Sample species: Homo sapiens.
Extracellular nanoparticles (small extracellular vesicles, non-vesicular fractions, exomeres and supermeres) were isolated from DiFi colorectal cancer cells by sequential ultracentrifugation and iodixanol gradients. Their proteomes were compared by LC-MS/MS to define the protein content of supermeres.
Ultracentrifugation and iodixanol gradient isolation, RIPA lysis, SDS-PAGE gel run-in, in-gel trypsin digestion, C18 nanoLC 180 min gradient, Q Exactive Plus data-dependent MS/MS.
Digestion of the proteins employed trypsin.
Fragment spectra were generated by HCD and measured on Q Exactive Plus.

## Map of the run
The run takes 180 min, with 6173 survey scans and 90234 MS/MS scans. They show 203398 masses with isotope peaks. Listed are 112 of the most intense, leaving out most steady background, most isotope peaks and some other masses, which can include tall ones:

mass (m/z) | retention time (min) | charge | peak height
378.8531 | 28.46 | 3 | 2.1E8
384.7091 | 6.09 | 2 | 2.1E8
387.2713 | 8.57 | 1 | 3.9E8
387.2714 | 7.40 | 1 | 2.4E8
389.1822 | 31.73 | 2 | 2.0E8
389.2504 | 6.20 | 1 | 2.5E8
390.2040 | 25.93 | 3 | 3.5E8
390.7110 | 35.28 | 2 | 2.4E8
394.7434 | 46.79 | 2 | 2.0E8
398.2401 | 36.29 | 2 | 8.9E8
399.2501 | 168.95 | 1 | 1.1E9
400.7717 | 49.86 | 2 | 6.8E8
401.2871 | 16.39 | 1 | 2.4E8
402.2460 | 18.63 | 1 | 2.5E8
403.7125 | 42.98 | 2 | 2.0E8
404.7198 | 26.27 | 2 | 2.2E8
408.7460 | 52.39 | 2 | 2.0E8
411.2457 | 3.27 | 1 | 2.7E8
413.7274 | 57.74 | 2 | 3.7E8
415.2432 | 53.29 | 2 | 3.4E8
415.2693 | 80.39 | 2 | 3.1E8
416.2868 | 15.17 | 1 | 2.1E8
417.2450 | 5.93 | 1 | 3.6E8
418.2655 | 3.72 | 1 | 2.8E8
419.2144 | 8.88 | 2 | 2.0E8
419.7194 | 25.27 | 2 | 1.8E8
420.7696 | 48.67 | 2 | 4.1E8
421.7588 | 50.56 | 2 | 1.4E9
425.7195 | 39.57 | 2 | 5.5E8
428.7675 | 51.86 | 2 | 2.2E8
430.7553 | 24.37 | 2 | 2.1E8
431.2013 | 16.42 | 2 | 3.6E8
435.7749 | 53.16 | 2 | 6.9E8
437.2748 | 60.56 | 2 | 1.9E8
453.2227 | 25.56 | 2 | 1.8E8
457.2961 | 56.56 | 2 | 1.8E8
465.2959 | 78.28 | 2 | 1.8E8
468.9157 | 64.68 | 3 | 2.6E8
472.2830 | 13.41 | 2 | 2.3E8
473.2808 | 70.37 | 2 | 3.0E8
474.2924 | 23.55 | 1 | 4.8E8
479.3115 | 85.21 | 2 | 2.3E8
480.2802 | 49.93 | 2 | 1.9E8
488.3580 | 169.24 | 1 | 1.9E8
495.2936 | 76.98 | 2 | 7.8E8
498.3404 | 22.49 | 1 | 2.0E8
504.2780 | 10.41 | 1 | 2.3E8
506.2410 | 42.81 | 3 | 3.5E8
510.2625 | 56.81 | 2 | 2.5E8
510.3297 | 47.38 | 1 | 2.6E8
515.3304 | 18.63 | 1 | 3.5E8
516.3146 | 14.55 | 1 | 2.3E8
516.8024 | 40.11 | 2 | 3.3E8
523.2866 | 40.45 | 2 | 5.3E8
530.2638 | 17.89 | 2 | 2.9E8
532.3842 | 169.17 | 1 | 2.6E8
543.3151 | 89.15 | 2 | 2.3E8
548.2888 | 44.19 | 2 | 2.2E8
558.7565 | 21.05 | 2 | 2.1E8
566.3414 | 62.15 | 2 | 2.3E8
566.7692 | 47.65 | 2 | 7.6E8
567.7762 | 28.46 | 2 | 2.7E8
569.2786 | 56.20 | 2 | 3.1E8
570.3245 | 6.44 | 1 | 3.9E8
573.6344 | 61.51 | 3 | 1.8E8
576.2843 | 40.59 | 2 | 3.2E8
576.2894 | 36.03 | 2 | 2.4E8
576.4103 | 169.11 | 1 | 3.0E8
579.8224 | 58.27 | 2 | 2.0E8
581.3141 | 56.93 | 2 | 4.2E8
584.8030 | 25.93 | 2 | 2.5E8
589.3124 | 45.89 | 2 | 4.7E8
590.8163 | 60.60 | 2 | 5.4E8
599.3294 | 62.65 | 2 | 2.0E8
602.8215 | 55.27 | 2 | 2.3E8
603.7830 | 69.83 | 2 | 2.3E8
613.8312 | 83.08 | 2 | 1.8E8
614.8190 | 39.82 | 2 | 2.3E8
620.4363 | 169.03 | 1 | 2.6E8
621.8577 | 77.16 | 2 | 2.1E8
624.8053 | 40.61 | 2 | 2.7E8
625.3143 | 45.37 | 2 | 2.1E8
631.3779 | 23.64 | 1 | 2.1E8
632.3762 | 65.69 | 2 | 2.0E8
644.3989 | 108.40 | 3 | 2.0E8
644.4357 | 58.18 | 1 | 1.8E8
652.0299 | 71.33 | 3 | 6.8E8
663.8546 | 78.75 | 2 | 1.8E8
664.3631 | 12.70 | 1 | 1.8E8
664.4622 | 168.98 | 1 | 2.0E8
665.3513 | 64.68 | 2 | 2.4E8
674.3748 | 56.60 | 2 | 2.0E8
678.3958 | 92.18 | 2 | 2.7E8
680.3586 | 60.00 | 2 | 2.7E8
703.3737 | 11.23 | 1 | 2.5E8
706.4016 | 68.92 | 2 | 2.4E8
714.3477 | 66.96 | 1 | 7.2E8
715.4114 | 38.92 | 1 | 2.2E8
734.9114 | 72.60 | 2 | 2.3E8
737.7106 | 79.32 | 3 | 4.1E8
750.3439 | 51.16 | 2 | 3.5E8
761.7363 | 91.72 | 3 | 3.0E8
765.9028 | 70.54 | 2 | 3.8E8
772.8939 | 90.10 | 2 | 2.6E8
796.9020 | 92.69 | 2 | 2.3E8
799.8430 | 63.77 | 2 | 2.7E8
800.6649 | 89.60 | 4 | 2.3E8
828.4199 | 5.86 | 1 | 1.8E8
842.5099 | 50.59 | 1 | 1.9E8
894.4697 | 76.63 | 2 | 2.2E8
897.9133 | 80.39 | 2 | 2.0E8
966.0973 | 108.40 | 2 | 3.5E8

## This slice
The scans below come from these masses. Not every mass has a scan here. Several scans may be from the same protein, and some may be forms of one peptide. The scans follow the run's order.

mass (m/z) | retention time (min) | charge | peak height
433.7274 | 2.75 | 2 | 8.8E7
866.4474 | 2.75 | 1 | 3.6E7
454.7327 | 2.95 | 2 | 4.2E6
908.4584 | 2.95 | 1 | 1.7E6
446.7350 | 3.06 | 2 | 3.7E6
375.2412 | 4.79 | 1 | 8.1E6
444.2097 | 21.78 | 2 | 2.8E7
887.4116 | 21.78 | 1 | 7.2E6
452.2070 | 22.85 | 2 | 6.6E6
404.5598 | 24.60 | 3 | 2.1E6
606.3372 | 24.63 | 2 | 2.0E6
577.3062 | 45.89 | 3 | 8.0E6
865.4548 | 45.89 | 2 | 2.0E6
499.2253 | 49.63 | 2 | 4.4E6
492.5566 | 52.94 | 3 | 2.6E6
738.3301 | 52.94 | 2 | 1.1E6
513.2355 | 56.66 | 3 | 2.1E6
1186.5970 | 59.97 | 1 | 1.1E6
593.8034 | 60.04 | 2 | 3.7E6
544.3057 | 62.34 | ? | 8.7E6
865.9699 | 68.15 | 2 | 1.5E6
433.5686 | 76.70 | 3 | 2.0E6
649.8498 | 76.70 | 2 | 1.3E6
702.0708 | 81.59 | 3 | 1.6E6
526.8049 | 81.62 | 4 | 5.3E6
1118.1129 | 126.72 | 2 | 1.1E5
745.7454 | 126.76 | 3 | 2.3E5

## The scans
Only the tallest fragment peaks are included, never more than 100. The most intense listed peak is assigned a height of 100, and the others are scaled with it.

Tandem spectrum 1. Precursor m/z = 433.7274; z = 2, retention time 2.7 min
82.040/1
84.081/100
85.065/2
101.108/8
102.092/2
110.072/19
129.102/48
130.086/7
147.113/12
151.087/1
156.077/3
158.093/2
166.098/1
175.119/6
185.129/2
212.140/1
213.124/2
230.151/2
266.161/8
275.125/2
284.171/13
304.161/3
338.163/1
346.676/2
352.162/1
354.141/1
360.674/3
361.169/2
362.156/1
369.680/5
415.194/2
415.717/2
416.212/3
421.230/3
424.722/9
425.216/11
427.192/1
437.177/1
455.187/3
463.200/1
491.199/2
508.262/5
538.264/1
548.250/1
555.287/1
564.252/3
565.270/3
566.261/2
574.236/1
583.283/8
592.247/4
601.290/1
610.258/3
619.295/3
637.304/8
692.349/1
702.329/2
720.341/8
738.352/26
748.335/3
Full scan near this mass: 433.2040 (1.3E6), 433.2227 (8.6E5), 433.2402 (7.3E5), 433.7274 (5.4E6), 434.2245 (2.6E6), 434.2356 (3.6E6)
Assignment: KTESHHK
Estimated confidence: 99%
Close rivals: nothing close
From: Histone H2A type 1-D (H2AC7, P20671) (or a close relative)
What each peak is: 84.08 [immonium K-NH3] | 101.11 [a1] | 110.07 [immonium H] | 129.10 [y1-H2O] | 130.09 [y1-NH3] | 147.11 [y1] | 212.14 [b2-H2O] | 213.12 [b2-NH3] | 230.15 [b2] | 266.16 [y2-H2O] | 275.13 [internal HH] | 284.17 [y2] | 352.16 [b6-NH3++] | 354.14 [internal ESH] | 360.67 [b6++] | 361.17 [y6-NH3++] | 362.16 [internal SHH] | 369.68 [y6++] | 421.23 [y3] | 424.72 [prec-H2O++] | 425.22 [prec-NH3++] | 455.19 [internal TESH] | 491.20 [internal ESHH] | 508.26 [y4] | 555.29 [a5] | 565.27 [b5-H2O] | 566.26 [b5-NH3] | 583.28 [b5] | 619.30 [y5-H2O] | 637.30 [y5] | 692.35 [a6] | 702.33 [b6-H2O] | 720.34 [b6] | 738.35 [y6]

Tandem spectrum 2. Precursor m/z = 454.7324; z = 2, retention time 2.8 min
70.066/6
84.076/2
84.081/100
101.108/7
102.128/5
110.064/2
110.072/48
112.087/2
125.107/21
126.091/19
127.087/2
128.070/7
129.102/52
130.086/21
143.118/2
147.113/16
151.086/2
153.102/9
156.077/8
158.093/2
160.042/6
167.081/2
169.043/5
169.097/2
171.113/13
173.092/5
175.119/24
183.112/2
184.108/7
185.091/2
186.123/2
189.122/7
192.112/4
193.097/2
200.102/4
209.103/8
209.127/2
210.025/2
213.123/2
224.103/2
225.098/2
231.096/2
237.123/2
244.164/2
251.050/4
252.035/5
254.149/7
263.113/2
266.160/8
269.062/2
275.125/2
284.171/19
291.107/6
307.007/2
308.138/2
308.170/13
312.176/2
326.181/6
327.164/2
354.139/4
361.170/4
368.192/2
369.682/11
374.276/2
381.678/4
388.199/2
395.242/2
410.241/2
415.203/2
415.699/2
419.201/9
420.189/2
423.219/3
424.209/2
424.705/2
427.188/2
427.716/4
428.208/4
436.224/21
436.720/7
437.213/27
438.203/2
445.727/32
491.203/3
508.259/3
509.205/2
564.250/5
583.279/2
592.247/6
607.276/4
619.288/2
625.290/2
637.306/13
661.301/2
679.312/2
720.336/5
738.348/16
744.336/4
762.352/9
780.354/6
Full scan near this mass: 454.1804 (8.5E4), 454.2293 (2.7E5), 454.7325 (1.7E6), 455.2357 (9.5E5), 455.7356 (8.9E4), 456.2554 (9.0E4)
Against scan 1, this peptide measures about 42.01 Da heavier. Shared peaks include that scan's y1, y2, y4, y5, y6 and y6++. Shifted by that mass, divided by the ion's charge: scan 1's b5 to 625.29, b6 to 762.35, b6++ to 381.68.
Assignment: [Acetyl]-KTESHHK
Estimated confidence: 90%
Close rivals: nothing close
From: Histone H2A type 1-D (H2AC7, P20671) (or a close relative)
What each peak is: 84.08 [immonium K-NH3] | 101.11 [immonium K] | 110.07 [immonium H] | 129.10 [y1-H2O] | 130.09 [y1-NH3] | 143.12 [a1] | 147.11 [y1] | 171.11 [b1] | 244.16 [a2] | 254.15 [b2-H2O] | 266.16 [y2-H2O] | 284.17 [y2] | 354.14 [internal ESH] | 361.17 [y6-NH3++] | 369.68 [y6++] | 381.68 [b6++] | 445.73 [prec-H2O++] | 491.20 [internal ESHH] | 508.26 [y4] | 607.28 [b5-H2O] | 619.29 [y5-H2O] | 625.29 [b5] | 637.31 [y5] | 720.34 [y6-H2O] | 738.35 [y6] | 744.34 [b6-H2O] | 762.35 [b6]

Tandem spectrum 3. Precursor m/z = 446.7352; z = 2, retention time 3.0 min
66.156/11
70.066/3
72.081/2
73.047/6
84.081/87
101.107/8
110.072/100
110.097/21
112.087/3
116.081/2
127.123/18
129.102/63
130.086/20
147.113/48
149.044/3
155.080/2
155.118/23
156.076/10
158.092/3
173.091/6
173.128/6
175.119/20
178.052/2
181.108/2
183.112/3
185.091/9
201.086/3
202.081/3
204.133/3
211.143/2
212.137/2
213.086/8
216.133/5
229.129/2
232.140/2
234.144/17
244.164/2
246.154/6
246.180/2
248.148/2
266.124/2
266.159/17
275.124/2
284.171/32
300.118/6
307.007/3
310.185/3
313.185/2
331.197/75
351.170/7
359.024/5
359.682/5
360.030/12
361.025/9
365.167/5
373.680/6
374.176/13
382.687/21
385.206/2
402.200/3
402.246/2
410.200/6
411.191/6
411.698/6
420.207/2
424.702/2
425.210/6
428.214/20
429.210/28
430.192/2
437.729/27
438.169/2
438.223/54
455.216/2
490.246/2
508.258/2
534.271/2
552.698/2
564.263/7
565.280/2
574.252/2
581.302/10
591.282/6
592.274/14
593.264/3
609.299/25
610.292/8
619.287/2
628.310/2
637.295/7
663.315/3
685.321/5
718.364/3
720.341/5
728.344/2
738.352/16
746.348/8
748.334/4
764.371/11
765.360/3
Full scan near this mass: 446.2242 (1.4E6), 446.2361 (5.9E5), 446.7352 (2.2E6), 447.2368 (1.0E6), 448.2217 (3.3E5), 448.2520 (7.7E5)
Compared with scan 1, the neutral mass is about 26.02 Da heavier. Recurring here: scan 1's y1, y2, y4, y5 and y6. Shifted by that mass, divided by the ion's charge: that scan's b5 to 609.30, b6 to 746.35, b6++ to 373.68.
Assignment: [Delta:H(2)C(2)]-KTESHHK
Estimated confidence: 80%
Close rivals: something unlisted [20%]
From: Histone H2A type 1-D (H2AC7, P20671) (or a close relative), if the peptide is right
What each peak is: 84.08 [immonium K-NH3] | 101.11 [immonium K] | 110.07 [immonium H] | 127.12 [a1] | 129.10 [y1-H2O] | 130.09 [y1-NH3] | 147.11 [y1] | 155.12 [b1] | 266.16 [y2-H2O] | 284.17 [y2] | 365.17 [b6-NH3++] | 373.68 [b6++] | 385.21 [b3] | 437.73 [prec-H2O++] | 438.22 [prec-NH3++] | 455.22 [b4-NH3] | 490.25 [y4-H2O] | 508.26 [y4] | 581.30 [a5] | 591.28 [b5-H2O] | 592.27 [b5-NH3] | 609.30 [b5] | 619.29 [y5-H2O] | 637.30 [y5] | 718.36 [a6] | 720.34 [y6-H2O] | 728.34 [b6-H2O] | 738.35 [y6] | 746.35 [b6]

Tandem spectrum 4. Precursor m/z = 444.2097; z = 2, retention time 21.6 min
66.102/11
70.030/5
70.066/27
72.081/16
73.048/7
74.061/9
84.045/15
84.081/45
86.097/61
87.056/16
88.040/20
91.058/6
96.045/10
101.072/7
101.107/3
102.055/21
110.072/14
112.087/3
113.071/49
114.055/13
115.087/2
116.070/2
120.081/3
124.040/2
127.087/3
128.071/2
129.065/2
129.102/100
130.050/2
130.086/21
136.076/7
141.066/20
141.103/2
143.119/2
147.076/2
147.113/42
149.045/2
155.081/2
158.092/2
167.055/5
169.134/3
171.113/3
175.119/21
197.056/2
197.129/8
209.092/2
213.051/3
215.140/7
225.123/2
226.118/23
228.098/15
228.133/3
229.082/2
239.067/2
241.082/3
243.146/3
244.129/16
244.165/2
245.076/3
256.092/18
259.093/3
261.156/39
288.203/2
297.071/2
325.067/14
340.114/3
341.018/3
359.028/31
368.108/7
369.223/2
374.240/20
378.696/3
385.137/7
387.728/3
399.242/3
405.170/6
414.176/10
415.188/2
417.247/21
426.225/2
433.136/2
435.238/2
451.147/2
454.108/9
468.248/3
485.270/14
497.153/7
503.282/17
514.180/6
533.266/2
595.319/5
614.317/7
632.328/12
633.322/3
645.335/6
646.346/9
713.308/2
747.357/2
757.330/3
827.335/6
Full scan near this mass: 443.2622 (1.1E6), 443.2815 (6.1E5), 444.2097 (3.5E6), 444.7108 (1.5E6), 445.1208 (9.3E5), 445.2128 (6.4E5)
Assignment: [Delta:H(2)C(2)]-NDEELNK
Estimated confidence: 85%
Close rivals: something unlisted [15%]
From: Histone H2A type 1-D (H2AC7, P20671) (or a close relative)
What each peak is: 84.05 [immonium E-H2O] | 84.08 [immonium K-NH3] | 86.10 [immonium L/I] | 87.06 [immonium N] | 88.04 [immonium D] | 101.11 [immonium K] | 102.06 [immonium E] | 113.07 [a1] | 129.10 [y1-H2O] | 130.09 [y1-NH3] | 141.07 [b1] | 147.11 [y1] | 228.10 [a2] | 239.07 [b2-NH3] | 243.15 [y2-H2O] | 244.13 [y2-NH3] | 256.09 [b2] | 261.16 [y2] | 368.11 [b3-NH3] | 374.24 [y3] | 385.14 [b3] | 485.27 [y4-H2O] | 497.15 [b4-NH3] | 503.28 [y4] | 514.18 [b4] | 614.32 [y5-H2O] | 632.33 [y5] | 747.36 [y6]

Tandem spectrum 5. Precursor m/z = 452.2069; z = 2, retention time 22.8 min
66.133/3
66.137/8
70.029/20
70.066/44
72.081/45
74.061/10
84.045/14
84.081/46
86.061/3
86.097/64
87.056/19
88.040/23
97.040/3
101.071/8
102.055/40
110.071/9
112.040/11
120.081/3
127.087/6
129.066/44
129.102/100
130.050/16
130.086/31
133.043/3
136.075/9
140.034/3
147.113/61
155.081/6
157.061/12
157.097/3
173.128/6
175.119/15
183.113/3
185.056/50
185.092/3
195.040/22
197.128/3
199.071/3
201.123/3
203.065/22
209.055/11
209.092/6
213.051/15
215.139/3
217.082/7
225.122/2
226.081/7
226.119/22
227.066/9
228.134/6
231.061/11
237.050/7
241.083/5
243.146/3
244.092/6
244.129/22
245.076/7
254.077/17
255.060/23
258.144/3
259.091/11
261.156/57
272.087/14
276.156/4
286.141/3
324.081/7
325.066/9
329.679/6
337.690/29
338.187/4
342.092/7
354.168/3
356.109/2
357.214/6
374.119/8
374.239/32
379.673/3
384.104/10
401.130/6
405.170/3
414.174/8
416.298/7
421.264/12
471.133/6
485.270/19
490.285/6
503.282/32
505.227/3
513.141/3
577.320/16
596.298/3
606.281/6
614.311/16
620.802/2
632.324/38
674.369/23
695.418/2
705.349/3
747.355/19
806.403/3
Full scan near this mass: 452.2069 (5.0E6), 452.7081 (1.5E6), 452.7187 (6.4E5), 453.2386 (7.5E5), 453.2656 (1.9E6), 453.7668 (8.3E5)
Against scan 4, the neutral mass is about 15.99 Da heavier. Recurring here: scan 4's y1, y2, y3, y4, y5 and y6. Moved by the same mass: scan 4's b1 to 157.06, b2 to 272.09, b3 to 401.13.
Assignment: [Acetyl]-NDEELNK
Estimated confidence: 75%
Close rivals: something unlisted [25%]
From: Histone H2A type 1-D (H2AC7, P20671) (or a close relative), if the peptide is right
What each peak is: 84.05 [immonium E-H2O] | 84.08 [immonium K-NH3] | 86.10 [immonium L/I] | 87.06 [immonium N] | 88.04 [immonium D] | 102.06 [immonium E] | 129.07 [a1] | 129.10 [y1-H2O] | 130.09 [y1-NH3] | 147.11 [y1] | 157.06 [b1] | 243.15 [y2-H2O] | 244.09 [a2] | 244.13 [y2-NH3] | 254.08 [b2-H2O] | 255.06 [b2-NH3] | 261.16 [y2] | 272.09 [b2] | 356.11 [internal DEE-H2O] | 357.21 [y3-NH3] | 374.12 [internal DEE] | 374.24 [y3] | 384.10 [b3-NH3] | 401.13 [b3] | 485.27 [y4-H2O] | 503.28 [y4] | 513.14 [b4-NH3] | 614.31 [y5-H2O] | 632.32 [y5] | 747.36 [y6]

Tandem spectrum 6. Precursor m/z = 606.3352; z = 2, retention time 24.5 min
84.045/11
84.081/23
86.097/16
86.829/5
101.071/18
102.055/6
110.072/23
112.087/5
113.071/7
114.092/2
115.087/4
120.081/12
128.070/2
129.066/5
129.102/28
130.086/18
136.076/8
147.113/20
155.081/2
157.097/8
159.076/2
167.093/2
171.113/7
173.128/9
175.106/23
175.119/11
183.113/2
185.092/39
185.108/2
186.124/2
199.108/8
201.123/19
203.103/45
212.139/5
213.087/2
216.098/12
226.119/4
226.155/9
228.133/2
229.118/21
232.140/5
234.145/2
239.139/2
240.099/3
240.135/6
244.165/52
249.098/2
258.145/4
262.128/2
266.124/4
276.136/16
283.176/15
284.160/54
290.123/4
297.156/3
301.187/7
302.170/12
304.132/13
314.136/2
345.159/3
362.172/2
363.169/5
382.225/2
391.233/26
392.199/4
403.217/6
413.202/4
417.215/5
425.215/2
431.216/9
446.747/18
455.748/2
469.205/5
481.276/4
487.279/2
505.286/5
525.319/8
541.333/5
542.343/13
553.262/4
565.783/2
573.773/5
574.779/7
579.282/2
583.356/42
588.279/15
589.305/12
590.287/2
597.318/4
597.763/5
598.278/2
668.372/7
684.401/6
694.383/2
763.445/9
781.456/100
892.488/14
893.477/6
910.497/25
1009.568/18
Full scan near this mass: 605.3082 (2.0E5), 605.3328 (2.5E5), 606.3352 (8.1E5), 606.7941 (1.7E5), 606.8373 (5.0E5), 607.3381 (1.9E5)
Assignment: TTVEPTPGKGPK
Estimated confidence: 99%
Close rivals: nothing close
From: Echinoderm microtubule-associated protein-like 4 (EML4, Q9HC35)
What each peak is: 84.05 [immonium E-H2O] | 84.08 [immonium K-NH3] | 102.06 [immonium E] | 129.10 [y1-H2O] | 130.09 [y1-NH3] | 147.11 [y1] | 155.08 [internal PG] | 171.11 [internal PT-CO] | 173.13 [internal TV-CO] | 175.11 [a2] | 183.11 [internal TV-H2O] | 185.09 [b2-H2O] | 186.12 [internal GK] | 199.11 [internal PT] | 201.12 [internal TV] | 203.10 [b2] | 226.16 [y2-H2O] | 229.12 [internal VE] | 244.17 [y2] | 283.18 [y3-H2O] | 284.16 [b3-H2O] | 301.19 [y3] | 302.17 [b3] | 382.23 [y8-H2O++] | 391.23 [y8++] | 403.22 [a4] | 413.20 [b4-H2O] | 431.22 [b4] | 446.75 [y9-H2O++] | 455.75 [y9++] | 481.28 [internal PTPGK] | 505.29 [y10++] | 583.36 [y6] | 684.40 [y7] | 763.45 [y8-H2O] | 781.46 [y8] | 892.49 [y9-H2O] | 893.48 [b9-H2O] | 910.50 [y9] | 1009.57 [y10]

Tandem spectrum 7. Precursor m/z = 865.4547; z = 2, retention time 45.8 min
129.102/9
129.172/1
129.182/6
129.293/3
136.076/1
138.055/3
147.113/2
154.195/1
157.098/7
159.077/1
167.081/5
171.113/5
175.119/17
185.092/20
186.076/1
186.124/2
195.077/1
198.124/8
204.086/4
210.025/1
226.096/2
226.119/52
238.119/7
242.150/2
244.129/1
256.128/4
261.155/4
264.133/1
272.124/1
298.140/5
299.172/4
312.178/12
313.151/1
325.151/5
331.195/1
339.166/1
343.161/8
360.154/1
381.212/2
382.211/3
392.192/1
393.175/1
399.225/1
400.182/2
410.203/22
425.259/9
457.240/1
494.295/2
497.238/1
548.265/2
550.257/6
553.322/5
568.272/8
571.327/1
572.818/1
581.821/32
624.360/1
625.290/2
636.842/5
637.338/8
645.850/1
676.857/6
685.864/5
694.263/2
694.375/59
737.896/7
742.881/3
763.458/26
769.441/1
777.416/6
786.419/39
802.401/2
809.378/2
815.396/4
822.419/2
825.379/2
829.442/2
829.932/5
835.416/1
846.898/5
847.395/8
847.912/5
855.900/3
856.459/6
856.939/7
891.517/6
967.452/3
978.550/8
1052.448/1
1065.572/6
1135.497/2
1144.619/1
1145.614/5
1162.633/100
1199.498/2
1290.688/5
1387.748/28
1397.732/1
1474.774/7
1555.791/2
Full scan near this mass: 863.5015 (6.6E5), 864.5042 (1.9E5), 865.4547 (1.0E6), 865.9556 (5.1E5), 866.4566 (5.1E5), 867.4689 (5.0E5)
Assignment: ASPSPQPSSQPLQIHR
Estimated confidence: 99%
Close rivals: nothing close
From: Echinoderm microtubule-associated protein-like 4 (EML4, Q9HC35)
What each peak is: 157.10 [internal SP-CO] | 159.08 [b2] | 167.08 [internal SP-H2O] | 175.12 [y1] | 185.09 [internal SP] | 198.12 [internal PQ-CO] | 226.12 [internal PQ] | 238.12 [b3-H2O] | 242.15 [internal LQ] | 256.13 [b3] | 272.12 [internal SPS] | 312.18 [y2] | 313.15 [internal SPQ] | 325.15 [b4-H2O] | 343.16 [b4] | 400.18 [internal QPSS] | 410.20 [internal PSPQ] | 425.26 [y3] | 497.24 [internal PQPSS] | 550.26 [b6-H2O] | 553.32 [y4] | 568.27 [b6] | 572.82 [y10-H2O++] | 581.82 [y10++] | 625.29 [internal PQPSSQ] | 636.84 [y11-H2O++] | 637.34 [y11-NH3++] | 645.85 [y11++] | 685.86 [y12-NH3++] | 694.38 [y12++] | 737.90 [y13++] | 763.46 [y6] | 777.42 [y14-H2O++] | 786.42 [y14++] | 829.93 [y15++] | 856.46 [prec-H2O++] | 856.94 [prec-NH3++] | 891.52 [y7] | 967.45 [b10] | 978.55 [y8] | 1065.57 [y9] | 1144.62 [y10-H2O] | 1145.61 [y10-NH3] | 1162.63 [y10] | 1290.69 [y11] | 1387.75 [y12] | 1474.77 [y13] | 1555.79 [b15]

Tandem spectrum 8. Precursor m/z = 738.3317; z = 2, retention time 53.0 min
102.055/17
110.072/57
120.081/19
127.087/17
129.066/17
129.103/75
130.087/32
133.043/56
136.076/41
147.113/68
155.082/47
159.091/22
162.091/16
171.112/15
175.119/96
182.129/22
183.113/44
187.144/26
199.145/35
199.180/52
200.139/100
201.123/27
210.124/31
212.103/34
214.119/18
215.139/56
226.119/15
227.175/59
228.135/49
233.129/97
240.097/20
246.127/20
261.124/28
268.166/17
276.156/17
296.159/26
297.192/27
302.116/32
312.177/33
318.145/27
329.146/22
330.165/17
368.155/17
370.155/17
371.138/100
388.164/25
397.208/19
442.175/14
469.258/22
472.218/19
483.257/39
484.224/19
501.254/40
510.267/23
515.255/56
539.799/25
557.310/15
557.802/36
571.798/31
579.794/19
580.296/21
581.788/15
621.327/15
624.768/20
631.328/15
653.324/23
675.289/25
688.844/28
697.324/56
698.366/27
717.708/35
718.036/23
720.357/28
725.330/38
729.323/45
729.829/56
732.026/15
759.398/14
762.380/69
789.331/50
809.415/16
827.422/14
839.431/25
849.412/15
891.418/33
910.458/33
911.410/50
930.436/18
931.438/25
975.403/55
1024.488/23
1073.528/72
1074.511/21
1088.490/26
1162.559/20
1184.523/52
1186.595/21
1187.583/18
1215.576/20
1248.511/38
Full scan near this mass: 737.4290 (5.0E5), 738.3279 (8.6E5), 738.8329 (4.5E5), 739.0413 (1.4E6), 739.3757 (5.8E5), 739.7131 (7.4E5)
Assignment: QVC[Carbamidomethyl]LWNSM[Oxidation]EHR
Estimated confidence: 99%
Close rivals: nothing close
From: Echinoderm microtubule-associated protein-like 4 (EML4, Q9HC35)
What each peak is: 102.06 [immonium E] | 110.07 [immonium H] | 133.04 [immonium C(cam)] | 159.09 [immonium W] | 175.12 [y1] | 200.14 [a2] | 210.12 [b2-H2O] | 228.14 [b2] | 312.18 [y2] | 329.15 [y5-H2O++] | 370.16 [b3-H2O] | 371.14 [b3-NH3] | 388.16 [b3] | 484.22 [b4-NH3] | 501.25 [b4] | 624.77 [y9++] | 675.29 [y5] | 725.33 [y6-CH4SO] | 729.32 [prec-H2O++] | 729.83 [prec-H2O++ iso1] | 789.33 [y6] | 911.41 [y7-CH4SO] | 975.40 [y7] | 1088.49 [y8] | 1184.52 [y9-CH4SO]
Further peaks fit a co-eluting peptide: KRHEM[Oxidation]PPHIYAITDTAYR/3 at m/z 739.04, with 510.27 [y4] | 839.43 [y7] | 910.46 [y8] | 1073.53 [y9]

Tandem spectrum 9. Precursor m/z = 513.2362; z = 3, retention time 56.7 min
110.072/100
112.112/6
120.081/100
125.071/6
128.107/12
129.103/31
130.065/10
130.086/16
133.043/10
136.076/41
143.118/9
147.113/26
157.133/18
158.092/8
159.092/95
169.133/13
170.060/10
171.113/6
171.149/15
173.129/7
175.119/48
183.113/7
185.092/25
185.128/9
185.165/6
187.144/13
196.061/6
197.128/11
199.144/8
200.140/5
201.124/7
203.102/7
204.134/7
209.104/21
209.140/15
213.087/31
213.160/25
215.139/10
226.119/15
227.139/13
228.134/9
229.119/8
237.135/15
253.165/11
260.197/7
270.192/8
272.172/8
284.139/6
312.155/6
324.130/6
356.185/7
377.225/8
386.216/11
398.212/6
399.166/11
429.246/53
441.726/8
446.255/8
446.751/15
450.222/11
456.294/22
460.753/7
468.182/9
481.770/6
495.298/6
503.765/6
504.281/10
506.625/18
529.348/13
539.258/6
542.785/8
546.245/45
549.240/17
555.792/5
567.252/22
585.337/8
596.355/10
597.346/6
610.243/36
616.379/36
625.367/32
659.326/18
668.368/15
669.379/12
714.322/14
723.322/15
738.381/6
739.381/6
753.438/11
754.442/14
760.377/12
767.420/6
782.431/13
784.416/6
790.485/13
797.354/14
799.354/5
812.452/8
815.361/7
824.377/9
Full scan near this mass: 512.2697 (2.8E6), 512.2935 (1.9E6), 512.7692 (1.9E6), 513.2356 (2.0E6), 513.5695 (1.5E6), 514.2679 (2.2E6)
Assignment: AHDGSVFTLC[Carbamidomethyl]QM[Oxidation]R
Estimated confidence: 99%
Close rivals: nothing close
From: Echinoderm microtubule-associated protein-like 4 (EML4, Q9HC35)
What each peak is: 110.07 [immonium H] | 120.08 [immonium F] | 133.04 [immonium C(cam)] | 158.09 [y1-NH3] | 175.12 [y1] | 209.10 [b2] | 324.13 [b3] | 386.22 [y3-CH4SO] | 468.18 [b5] | 539.26 [a6] | 546.25 [y4-CH4SO] | 549.24 [b6-H2O] | 567.25 [b6] | 610.24 [y4] | 659.33 [y5-CH4SO] | 714.32 [b7] | 723.32 [y5] | 760.38 [y6-CH4SO] | 797.35 [b8-H2O] | 815.36 [b8] | 824.38 [y6]

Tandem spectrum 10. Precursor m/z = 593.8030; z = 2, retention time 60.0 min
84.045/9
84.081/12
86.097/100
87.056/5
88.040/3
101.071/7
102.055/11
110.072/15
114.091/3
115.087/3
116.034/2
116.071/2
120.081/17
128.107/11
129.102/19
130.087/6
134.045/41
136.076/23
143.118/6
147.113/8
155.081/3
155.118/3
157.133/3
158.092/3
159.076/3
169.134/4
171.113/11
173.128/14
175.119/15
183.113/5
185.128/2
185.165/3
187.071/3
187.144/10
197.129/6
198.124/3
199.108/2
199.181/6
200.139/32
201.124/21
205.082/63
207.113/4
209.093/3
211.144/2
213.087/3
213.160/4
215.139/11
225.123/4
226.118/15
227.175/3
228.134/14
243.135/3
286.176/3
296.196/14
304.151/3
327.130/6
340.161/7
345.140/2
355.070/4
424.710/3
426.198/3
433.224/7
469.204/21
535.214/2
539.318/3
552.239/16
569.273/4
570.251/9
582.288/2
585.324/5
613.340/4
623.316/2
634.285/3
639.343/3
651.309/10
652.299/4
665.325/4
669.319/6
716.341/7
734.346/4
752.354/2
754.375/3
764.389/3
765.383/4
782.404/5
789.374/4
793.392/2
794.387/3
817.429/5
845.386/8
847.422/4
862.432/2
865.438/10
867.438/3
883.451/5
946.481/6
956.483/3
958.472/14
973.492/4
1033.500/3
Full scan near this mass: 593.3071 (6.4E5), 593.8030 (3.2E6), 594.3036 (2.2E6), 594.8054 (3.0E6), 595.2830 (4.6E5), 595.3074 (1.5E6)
Assignment: LSLPQNETVAD
Estimated confidence: 99%
Close rivals: nothing close
From: Echinoderm microtubule-associated protein-like 4 (EML4, Q9HC35)
What each peak is: 84.05 [immonium E-H2O] | 86.10 [immonium L/I] | 87.06 [immonium N] | 88.04 [immonium D] | 101.07 [immonium Q] | 102.06 [immonium E] | 116.03 [y1-H2O] | 134.05 [y1] | 173.13 [a2] | 183.11 [b2-H2O] | 187.07 [y2-H2O] | 201.12 [b2] | 205.08 [y2] | 296.20 [b3-H2O] | 304.15 [y3] | 327.13 [internal NET-H2O] | 340.16 [internal PQN] | 345.14 [internal NET] | 469.20 [internal PQNE] | 539.32 [b5] | 570.25 [internal PQNET] | 669.32 [internal PQNETV] | 764.39 [b7-H2O] | 765.38 [b7-NH3] | 782.40 [b7] | 865.44 [b8-H2O] | 883.45 [b8]

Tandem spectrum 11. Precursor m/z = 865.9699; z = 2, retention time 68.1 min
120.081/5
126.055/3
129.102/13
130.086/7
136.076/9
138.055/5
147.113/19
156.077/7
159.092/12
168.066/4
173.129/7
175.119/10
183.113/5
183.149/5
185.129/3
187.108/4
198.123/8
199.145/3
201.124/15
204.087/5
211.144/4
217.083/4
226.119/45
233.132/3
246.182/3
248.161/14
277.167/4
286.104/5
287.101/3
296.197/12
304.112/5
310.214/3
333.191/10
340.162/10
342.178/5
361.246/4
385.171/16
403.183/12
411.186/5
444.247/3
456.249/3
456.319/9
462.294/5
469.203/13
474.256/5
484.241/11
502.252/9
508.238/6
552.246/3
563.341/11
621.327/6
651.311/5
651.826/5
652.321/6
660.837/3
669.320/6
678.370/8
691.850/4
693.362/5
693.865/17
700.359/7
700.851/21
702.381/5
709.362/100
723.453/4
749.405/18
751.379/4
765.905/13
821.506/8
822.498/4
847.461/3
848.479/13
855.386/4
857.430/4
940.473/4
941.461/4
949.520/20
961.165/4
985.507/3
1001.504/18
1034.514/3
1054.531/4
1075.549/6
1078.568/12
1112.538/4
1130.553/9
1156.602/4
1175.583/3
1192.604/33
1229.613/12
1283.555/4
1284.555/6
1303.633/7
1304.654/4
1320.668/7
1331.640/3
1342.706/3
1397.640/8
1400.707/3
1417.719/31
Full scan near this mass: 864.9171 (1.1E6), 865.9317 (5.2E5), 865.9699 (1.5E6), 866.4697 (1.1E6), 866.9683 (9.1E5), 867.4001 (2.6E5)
Against scan 10, this peptide measures about 544.33 Da heavier. Recurring here: that scan's b2. Moved by the same mass: that scan's y1 to 678.37 (y6 here), y2 to 749.41 (y7 here), y3 to 848.48 (y8 here).
Assignment: LSLPQNETVADTTLTK
Estimated confidence: 99%
Close rivals: nothing close
From: Echinoderm microtubule-associated protein-like 4 (EML4, Q9HC35)
What each peak is: 129.10 [y1-H2O] | 130.09 [y1-NH3] | 147.11 [y1] | 173.13 [a2] | 183.11 [b2-H2O] | 183.15 [internal LP-CO] | 198.12 [internal PQ-CO] | 201.12 [b2] | 211.14 [internal LP] | 217.08 [internal DT] | 226.12 [internal PQ] | 248.16 [y2] | 296.20 [b3-H2O] | 340.16 [internal PQN] | 361.25 [y3] | 462.29 [y4] | 469.20 [internal PQNE] | 563.34 [y5] | 651.83 [y12-H2O++] | 652.32 [y12-NH3++] | 660.84 [y12++] | 669.32 [internal PQNETV] | 678.37 [y6] | 700.36 [y13-H2O++] | 700.85 [y13-NH3++] | 709.36 [y13++] | 749.41 [y7] | 765.91 [y14++] | 848.48 [y8] | 949.52 [y9] | 1078.57 [y10] | 1175.58 [y11-NH3] | 1192.60 [y11] | 1303.63 [y12-NH3] | 1320.67 [y12] | 1417.72 [y13]

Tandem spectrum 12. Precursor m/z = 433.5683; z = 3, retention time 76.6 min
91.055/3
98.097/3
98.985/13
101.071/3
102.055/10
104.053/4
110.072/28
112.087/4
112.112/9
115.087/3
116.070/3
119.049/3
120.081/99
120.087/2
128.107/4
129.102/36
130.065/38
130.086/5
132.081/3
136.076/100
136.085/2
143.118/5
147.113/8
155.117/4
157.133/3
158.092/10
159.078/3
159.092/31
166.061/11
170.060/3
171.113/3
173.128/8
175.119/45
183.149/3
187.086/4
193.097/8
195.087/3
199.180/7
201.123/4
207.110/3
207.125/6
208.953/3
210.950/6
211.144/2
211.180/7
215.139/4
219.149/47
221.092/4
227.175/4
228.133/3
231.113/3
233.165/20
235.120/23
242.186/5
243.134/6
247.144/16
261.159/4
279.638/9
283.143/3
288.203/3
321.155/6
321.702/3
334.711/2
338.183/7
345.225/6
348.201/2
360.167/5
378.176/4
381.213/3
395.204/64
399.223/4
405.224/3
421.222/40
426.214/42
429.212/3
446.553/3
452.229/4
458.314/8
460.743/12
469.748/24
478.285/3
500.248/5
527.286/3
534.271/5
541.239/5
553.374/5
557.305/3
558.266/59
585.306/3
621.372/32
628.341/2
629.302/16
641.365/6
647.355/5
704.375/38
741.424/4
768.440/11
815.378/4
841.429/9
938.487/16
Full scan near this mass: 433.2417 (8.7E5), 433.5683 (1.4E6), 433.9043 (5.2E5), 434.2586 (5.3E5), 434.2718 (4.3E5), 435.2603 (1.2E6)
Assignment: LKLEWAYGYR
Estimated confidence: 99%
Close rivals: nothing close
From: Echinoderm microtubule-associated protein-like 4 (EML4, Q9HC35)
What each peak is: 102.06 [immonium E] | 112.09 [immonium R-NH3] | 136.08 [immonium Y] | 158.09 [y1-NH3] | 159.09 [immonium W] | 175.12 [y1] | 242.19 [b2] | 279.64 [y4++] | 321.16 [y2-NH3] | 338.18 [y2] | 378.18 [y3-NH3] | 395.20 [y3] | 429.21 [internal LEW] | 500.25 [internal LEWA] | 541.24 [y4-NH3] | 557.31 [internal KLEW] | 558.27 [y4] | 629.30 [y5] | 741.42 [b6] | 815.38 [y6]

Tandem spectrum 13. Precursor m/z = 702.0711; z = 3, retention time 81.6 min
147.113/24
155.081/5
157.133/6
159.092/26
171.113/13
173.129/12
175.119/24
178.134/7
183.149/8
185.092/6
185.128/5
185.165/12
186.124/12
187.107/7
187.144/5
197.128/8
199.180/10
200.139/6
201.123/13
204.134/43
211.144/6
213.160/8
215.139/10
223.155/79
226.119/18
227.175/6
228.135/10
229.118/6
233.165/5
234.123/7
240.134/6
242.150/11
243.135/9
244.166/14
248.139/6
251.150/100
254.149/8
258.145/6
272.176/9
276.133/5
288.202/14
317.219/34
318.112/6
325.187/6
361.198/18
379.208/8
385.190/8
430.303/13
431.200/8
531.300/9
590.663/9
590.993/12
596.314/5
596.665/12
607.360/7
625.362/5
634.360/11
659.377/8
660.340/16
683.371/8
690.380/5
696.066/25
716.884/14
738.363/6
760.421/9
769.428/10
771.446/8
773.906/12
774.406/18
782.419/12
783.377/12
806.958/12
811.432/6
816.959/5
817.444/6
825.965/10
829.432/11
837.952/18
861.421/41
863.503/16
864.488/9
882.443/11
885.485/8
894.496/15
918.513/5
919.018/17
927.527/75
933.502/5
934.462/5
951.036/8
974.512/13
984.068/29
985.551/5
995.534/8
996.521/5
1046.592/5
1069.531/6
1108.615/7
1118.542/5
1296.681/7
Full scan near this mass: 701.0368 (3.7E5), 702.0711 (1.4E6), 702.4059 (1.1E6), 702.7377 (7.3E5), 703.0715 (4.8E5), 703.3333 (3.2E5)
Assignment: HLQLAIRNDEELNKLLGK
Estimated confidence: 99%
Close rivals: nothing close
From: Histone H2A type 1-D (H2AC7, P20671) (or a close relative)
What each peak is: 147.11 [y1] | 157.13 [internal LA-CO] | 171.11 [internal LG] | 185.13 [internal LA] | 186.12 [y2-H2O] | 187.11 [y2-NH3] | 199.18 [internal LL-CO] | 200.14 [internal LN-CO] | 204.13 [y2] | 215.14 [internal EL-CO] | 223.16 [a2] | 227.18 [internal LL] | 228.14 [internal LN] | 242.15 [internal LQ] | 243.14 [internal EL] | 251.15 [b2] | 317.22 [y3] | 361.20 [b3-H2O] | 379.21 [b3] | 430.30 [y4] | 531.30 [b9++] | 660.34 [b11++] | 696.07 [prec-H2O+++] | 716.88 [b12++] | 771.45 [y13++] | 773.91 [b13++] | 774.41 [b13++ iso1] | 806.96 [y14++] | 829.43 [b14-NH3++] | 837.95 [b14++] | 863.50 [y15++] | 885.49 [b15-H2O++] | 894.50 [b15++] | 918.51 [y16-H2O++] | 919.02 [y16-NH3++] | 927.53 [y16++] | 951.04 [b16++] | 984.07 [y17++]

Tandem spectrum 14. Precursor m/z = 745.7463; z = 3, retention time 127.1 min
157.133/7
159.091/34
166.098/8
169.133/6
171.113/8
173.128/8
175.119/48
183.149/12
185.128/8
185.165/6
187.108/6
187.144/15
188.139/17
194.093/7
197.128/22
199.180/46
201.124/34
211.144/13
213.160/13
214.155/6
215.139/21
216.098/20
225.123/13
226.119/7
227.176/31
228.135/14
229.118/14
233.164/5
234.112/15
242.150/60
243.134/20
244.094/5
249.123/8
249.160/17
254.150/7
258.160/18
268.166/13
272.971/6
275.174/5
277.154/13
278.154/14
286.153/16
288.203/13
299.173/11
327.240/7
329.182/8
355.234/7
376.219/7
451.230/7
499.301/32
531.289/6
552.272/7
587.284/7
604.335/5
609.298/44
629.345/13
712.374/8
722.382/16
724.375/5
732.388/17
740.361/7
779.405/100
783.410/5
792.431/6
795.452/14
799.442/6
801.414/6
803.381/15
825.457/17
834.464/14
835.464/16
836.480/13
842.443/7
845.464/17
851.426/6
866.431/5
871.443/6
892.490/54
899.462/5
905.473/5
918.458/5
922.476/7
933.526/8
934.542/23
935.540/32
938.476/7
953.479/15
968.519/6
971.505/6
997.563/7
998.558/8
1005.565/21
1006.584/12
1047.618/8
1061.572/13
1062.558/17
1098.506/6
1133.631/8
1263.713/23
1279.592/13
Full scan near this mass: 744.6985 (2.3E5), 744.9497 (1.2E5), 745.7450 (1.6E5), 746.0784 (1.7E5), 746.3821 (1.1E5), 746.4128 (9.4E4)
Assignment: VWDSVTLSTLQIIGLGTFER
Estimated confidence: 99%
Close rivals: nothing close
From: Echinoderm microtubule-associated protein-like 4 (EML4, Q9HC35)
What each peak is: 159.09 [immonium W] | 175.12 [y1] | 226.12 [y3++] | 228.14 [internal GLG] | 258.16 [a2] | 286.15 [b2] | 329.18 [internal GLGT] | 355.23 [internal LQI] | 451.23 [y3] | 552.27 [y4] | 587.28 [b5] | 609.30 [y5] | 722.38 [y6] | 779.41 [y7] | 783.41 [b7-H2O] | 801.41 [b7] | 892.49 [y8] | 1005.57 [y9] | 1133.63 [y10]

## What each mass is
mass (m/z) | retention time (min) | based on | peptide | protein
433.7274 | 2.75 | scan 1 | KTESHHK | H2AC7 (or a close relative)
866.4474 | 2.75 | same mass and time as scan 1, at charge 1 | KTESHHK | H2AC7 (or a close relative)
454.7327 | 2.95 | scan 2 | [Acetyl]-KTESHHK | H2AC7 (or a close relative)
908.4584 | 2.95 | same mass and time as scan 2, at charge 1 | [Acetyl]-KTESHHK | H2AC7 (or a close relative)
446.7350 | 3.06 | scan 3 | [Delta:H(2)C(2)]-KTESHHK (uncertain) | H2AC7 (or a close relative), if the peptide is right
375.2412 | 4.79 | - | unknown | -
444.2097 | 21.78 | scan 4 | [Delta:H(2)C(2)]-NDEELNK | H2AC7 (or a close relative)
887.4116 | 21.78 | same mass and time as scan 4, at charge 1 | [Delta:H(2)C(2)]-NDEELNK | H2AC7 (or a close relative)
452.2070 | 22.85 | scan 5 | [Acetyl]-NDEELNK (uncertain) | H2AC7 (or a close relative), if the peptide is right
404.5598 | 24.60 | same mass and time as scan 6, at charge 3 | TTVEPTPGKGPK | EML4
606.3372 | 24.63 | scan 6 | TTVEPTPGKGPK | EML4
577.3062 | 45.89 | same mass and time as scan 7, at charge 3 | ASPSPQPSSQPLQIHR | EML4
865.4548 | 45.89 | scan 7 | ASPSPQPSSQPLQIHR | EML4
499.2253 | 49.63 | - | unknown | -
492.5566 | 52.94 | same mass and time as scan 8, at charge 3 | QVC[Carbamidomethyl]LWNSM[Oxidation]EHR | EML4
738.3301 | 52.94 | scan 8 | QVC[Carbamidomethyl]LWNSM[Oxidation]EHR | EML4
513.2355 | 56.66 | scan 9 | AHDGSVFTLC[Carbamidomethyl]QM[Oxidation]R | EML4
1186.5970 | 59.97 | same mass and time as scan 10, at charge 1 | LSLPQNETVAD | EML4
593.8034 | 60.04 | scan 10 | LSLPQNETVAD | EML4
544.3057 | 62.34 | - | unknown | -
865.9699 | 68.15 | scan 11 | LSLPQNETVADTTLTK | EML4
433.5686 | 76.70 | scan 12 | LKLEWAYGYR | EML4
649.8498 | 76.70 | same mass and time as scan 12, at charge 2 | LKLEWAYGYR | EML4
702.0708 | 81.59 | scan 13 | HLQLAIRNDEELNKLLGK | H2AC7 (or a close relative)
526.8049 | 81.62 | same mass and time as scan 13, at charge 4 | HLQLAIRNDEELNKLLGK | H2AC7 (or a close relative)
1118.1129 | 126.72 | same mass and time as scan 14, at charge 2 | VWDSVTLSTLQIIGLGTFER | EML4
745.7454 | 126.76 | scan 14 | VWDSVTLSTLQIIGLGTFER | EML4

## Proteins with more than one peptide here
- Scans 1, 2, 4 and 13: 3 peptides of Histone H2A type 1-D (H2AC7, P20671). These scans cover residues 83-100 and 120-126 of its 130 residues. Each could also come from a close relative. Scans 3 and 5 may belong here too.
- Scans 6, 7, 8, 9, 10, 11, 12 and 14: 8 peptides of Echinoderm microtubule-associated protein-like 4 (EML4, Q9HC35). These scans cover residues 143-158, 259-268, 345-364, 485-496, 507-519, 615-625 and 868-883 of its 981 residues.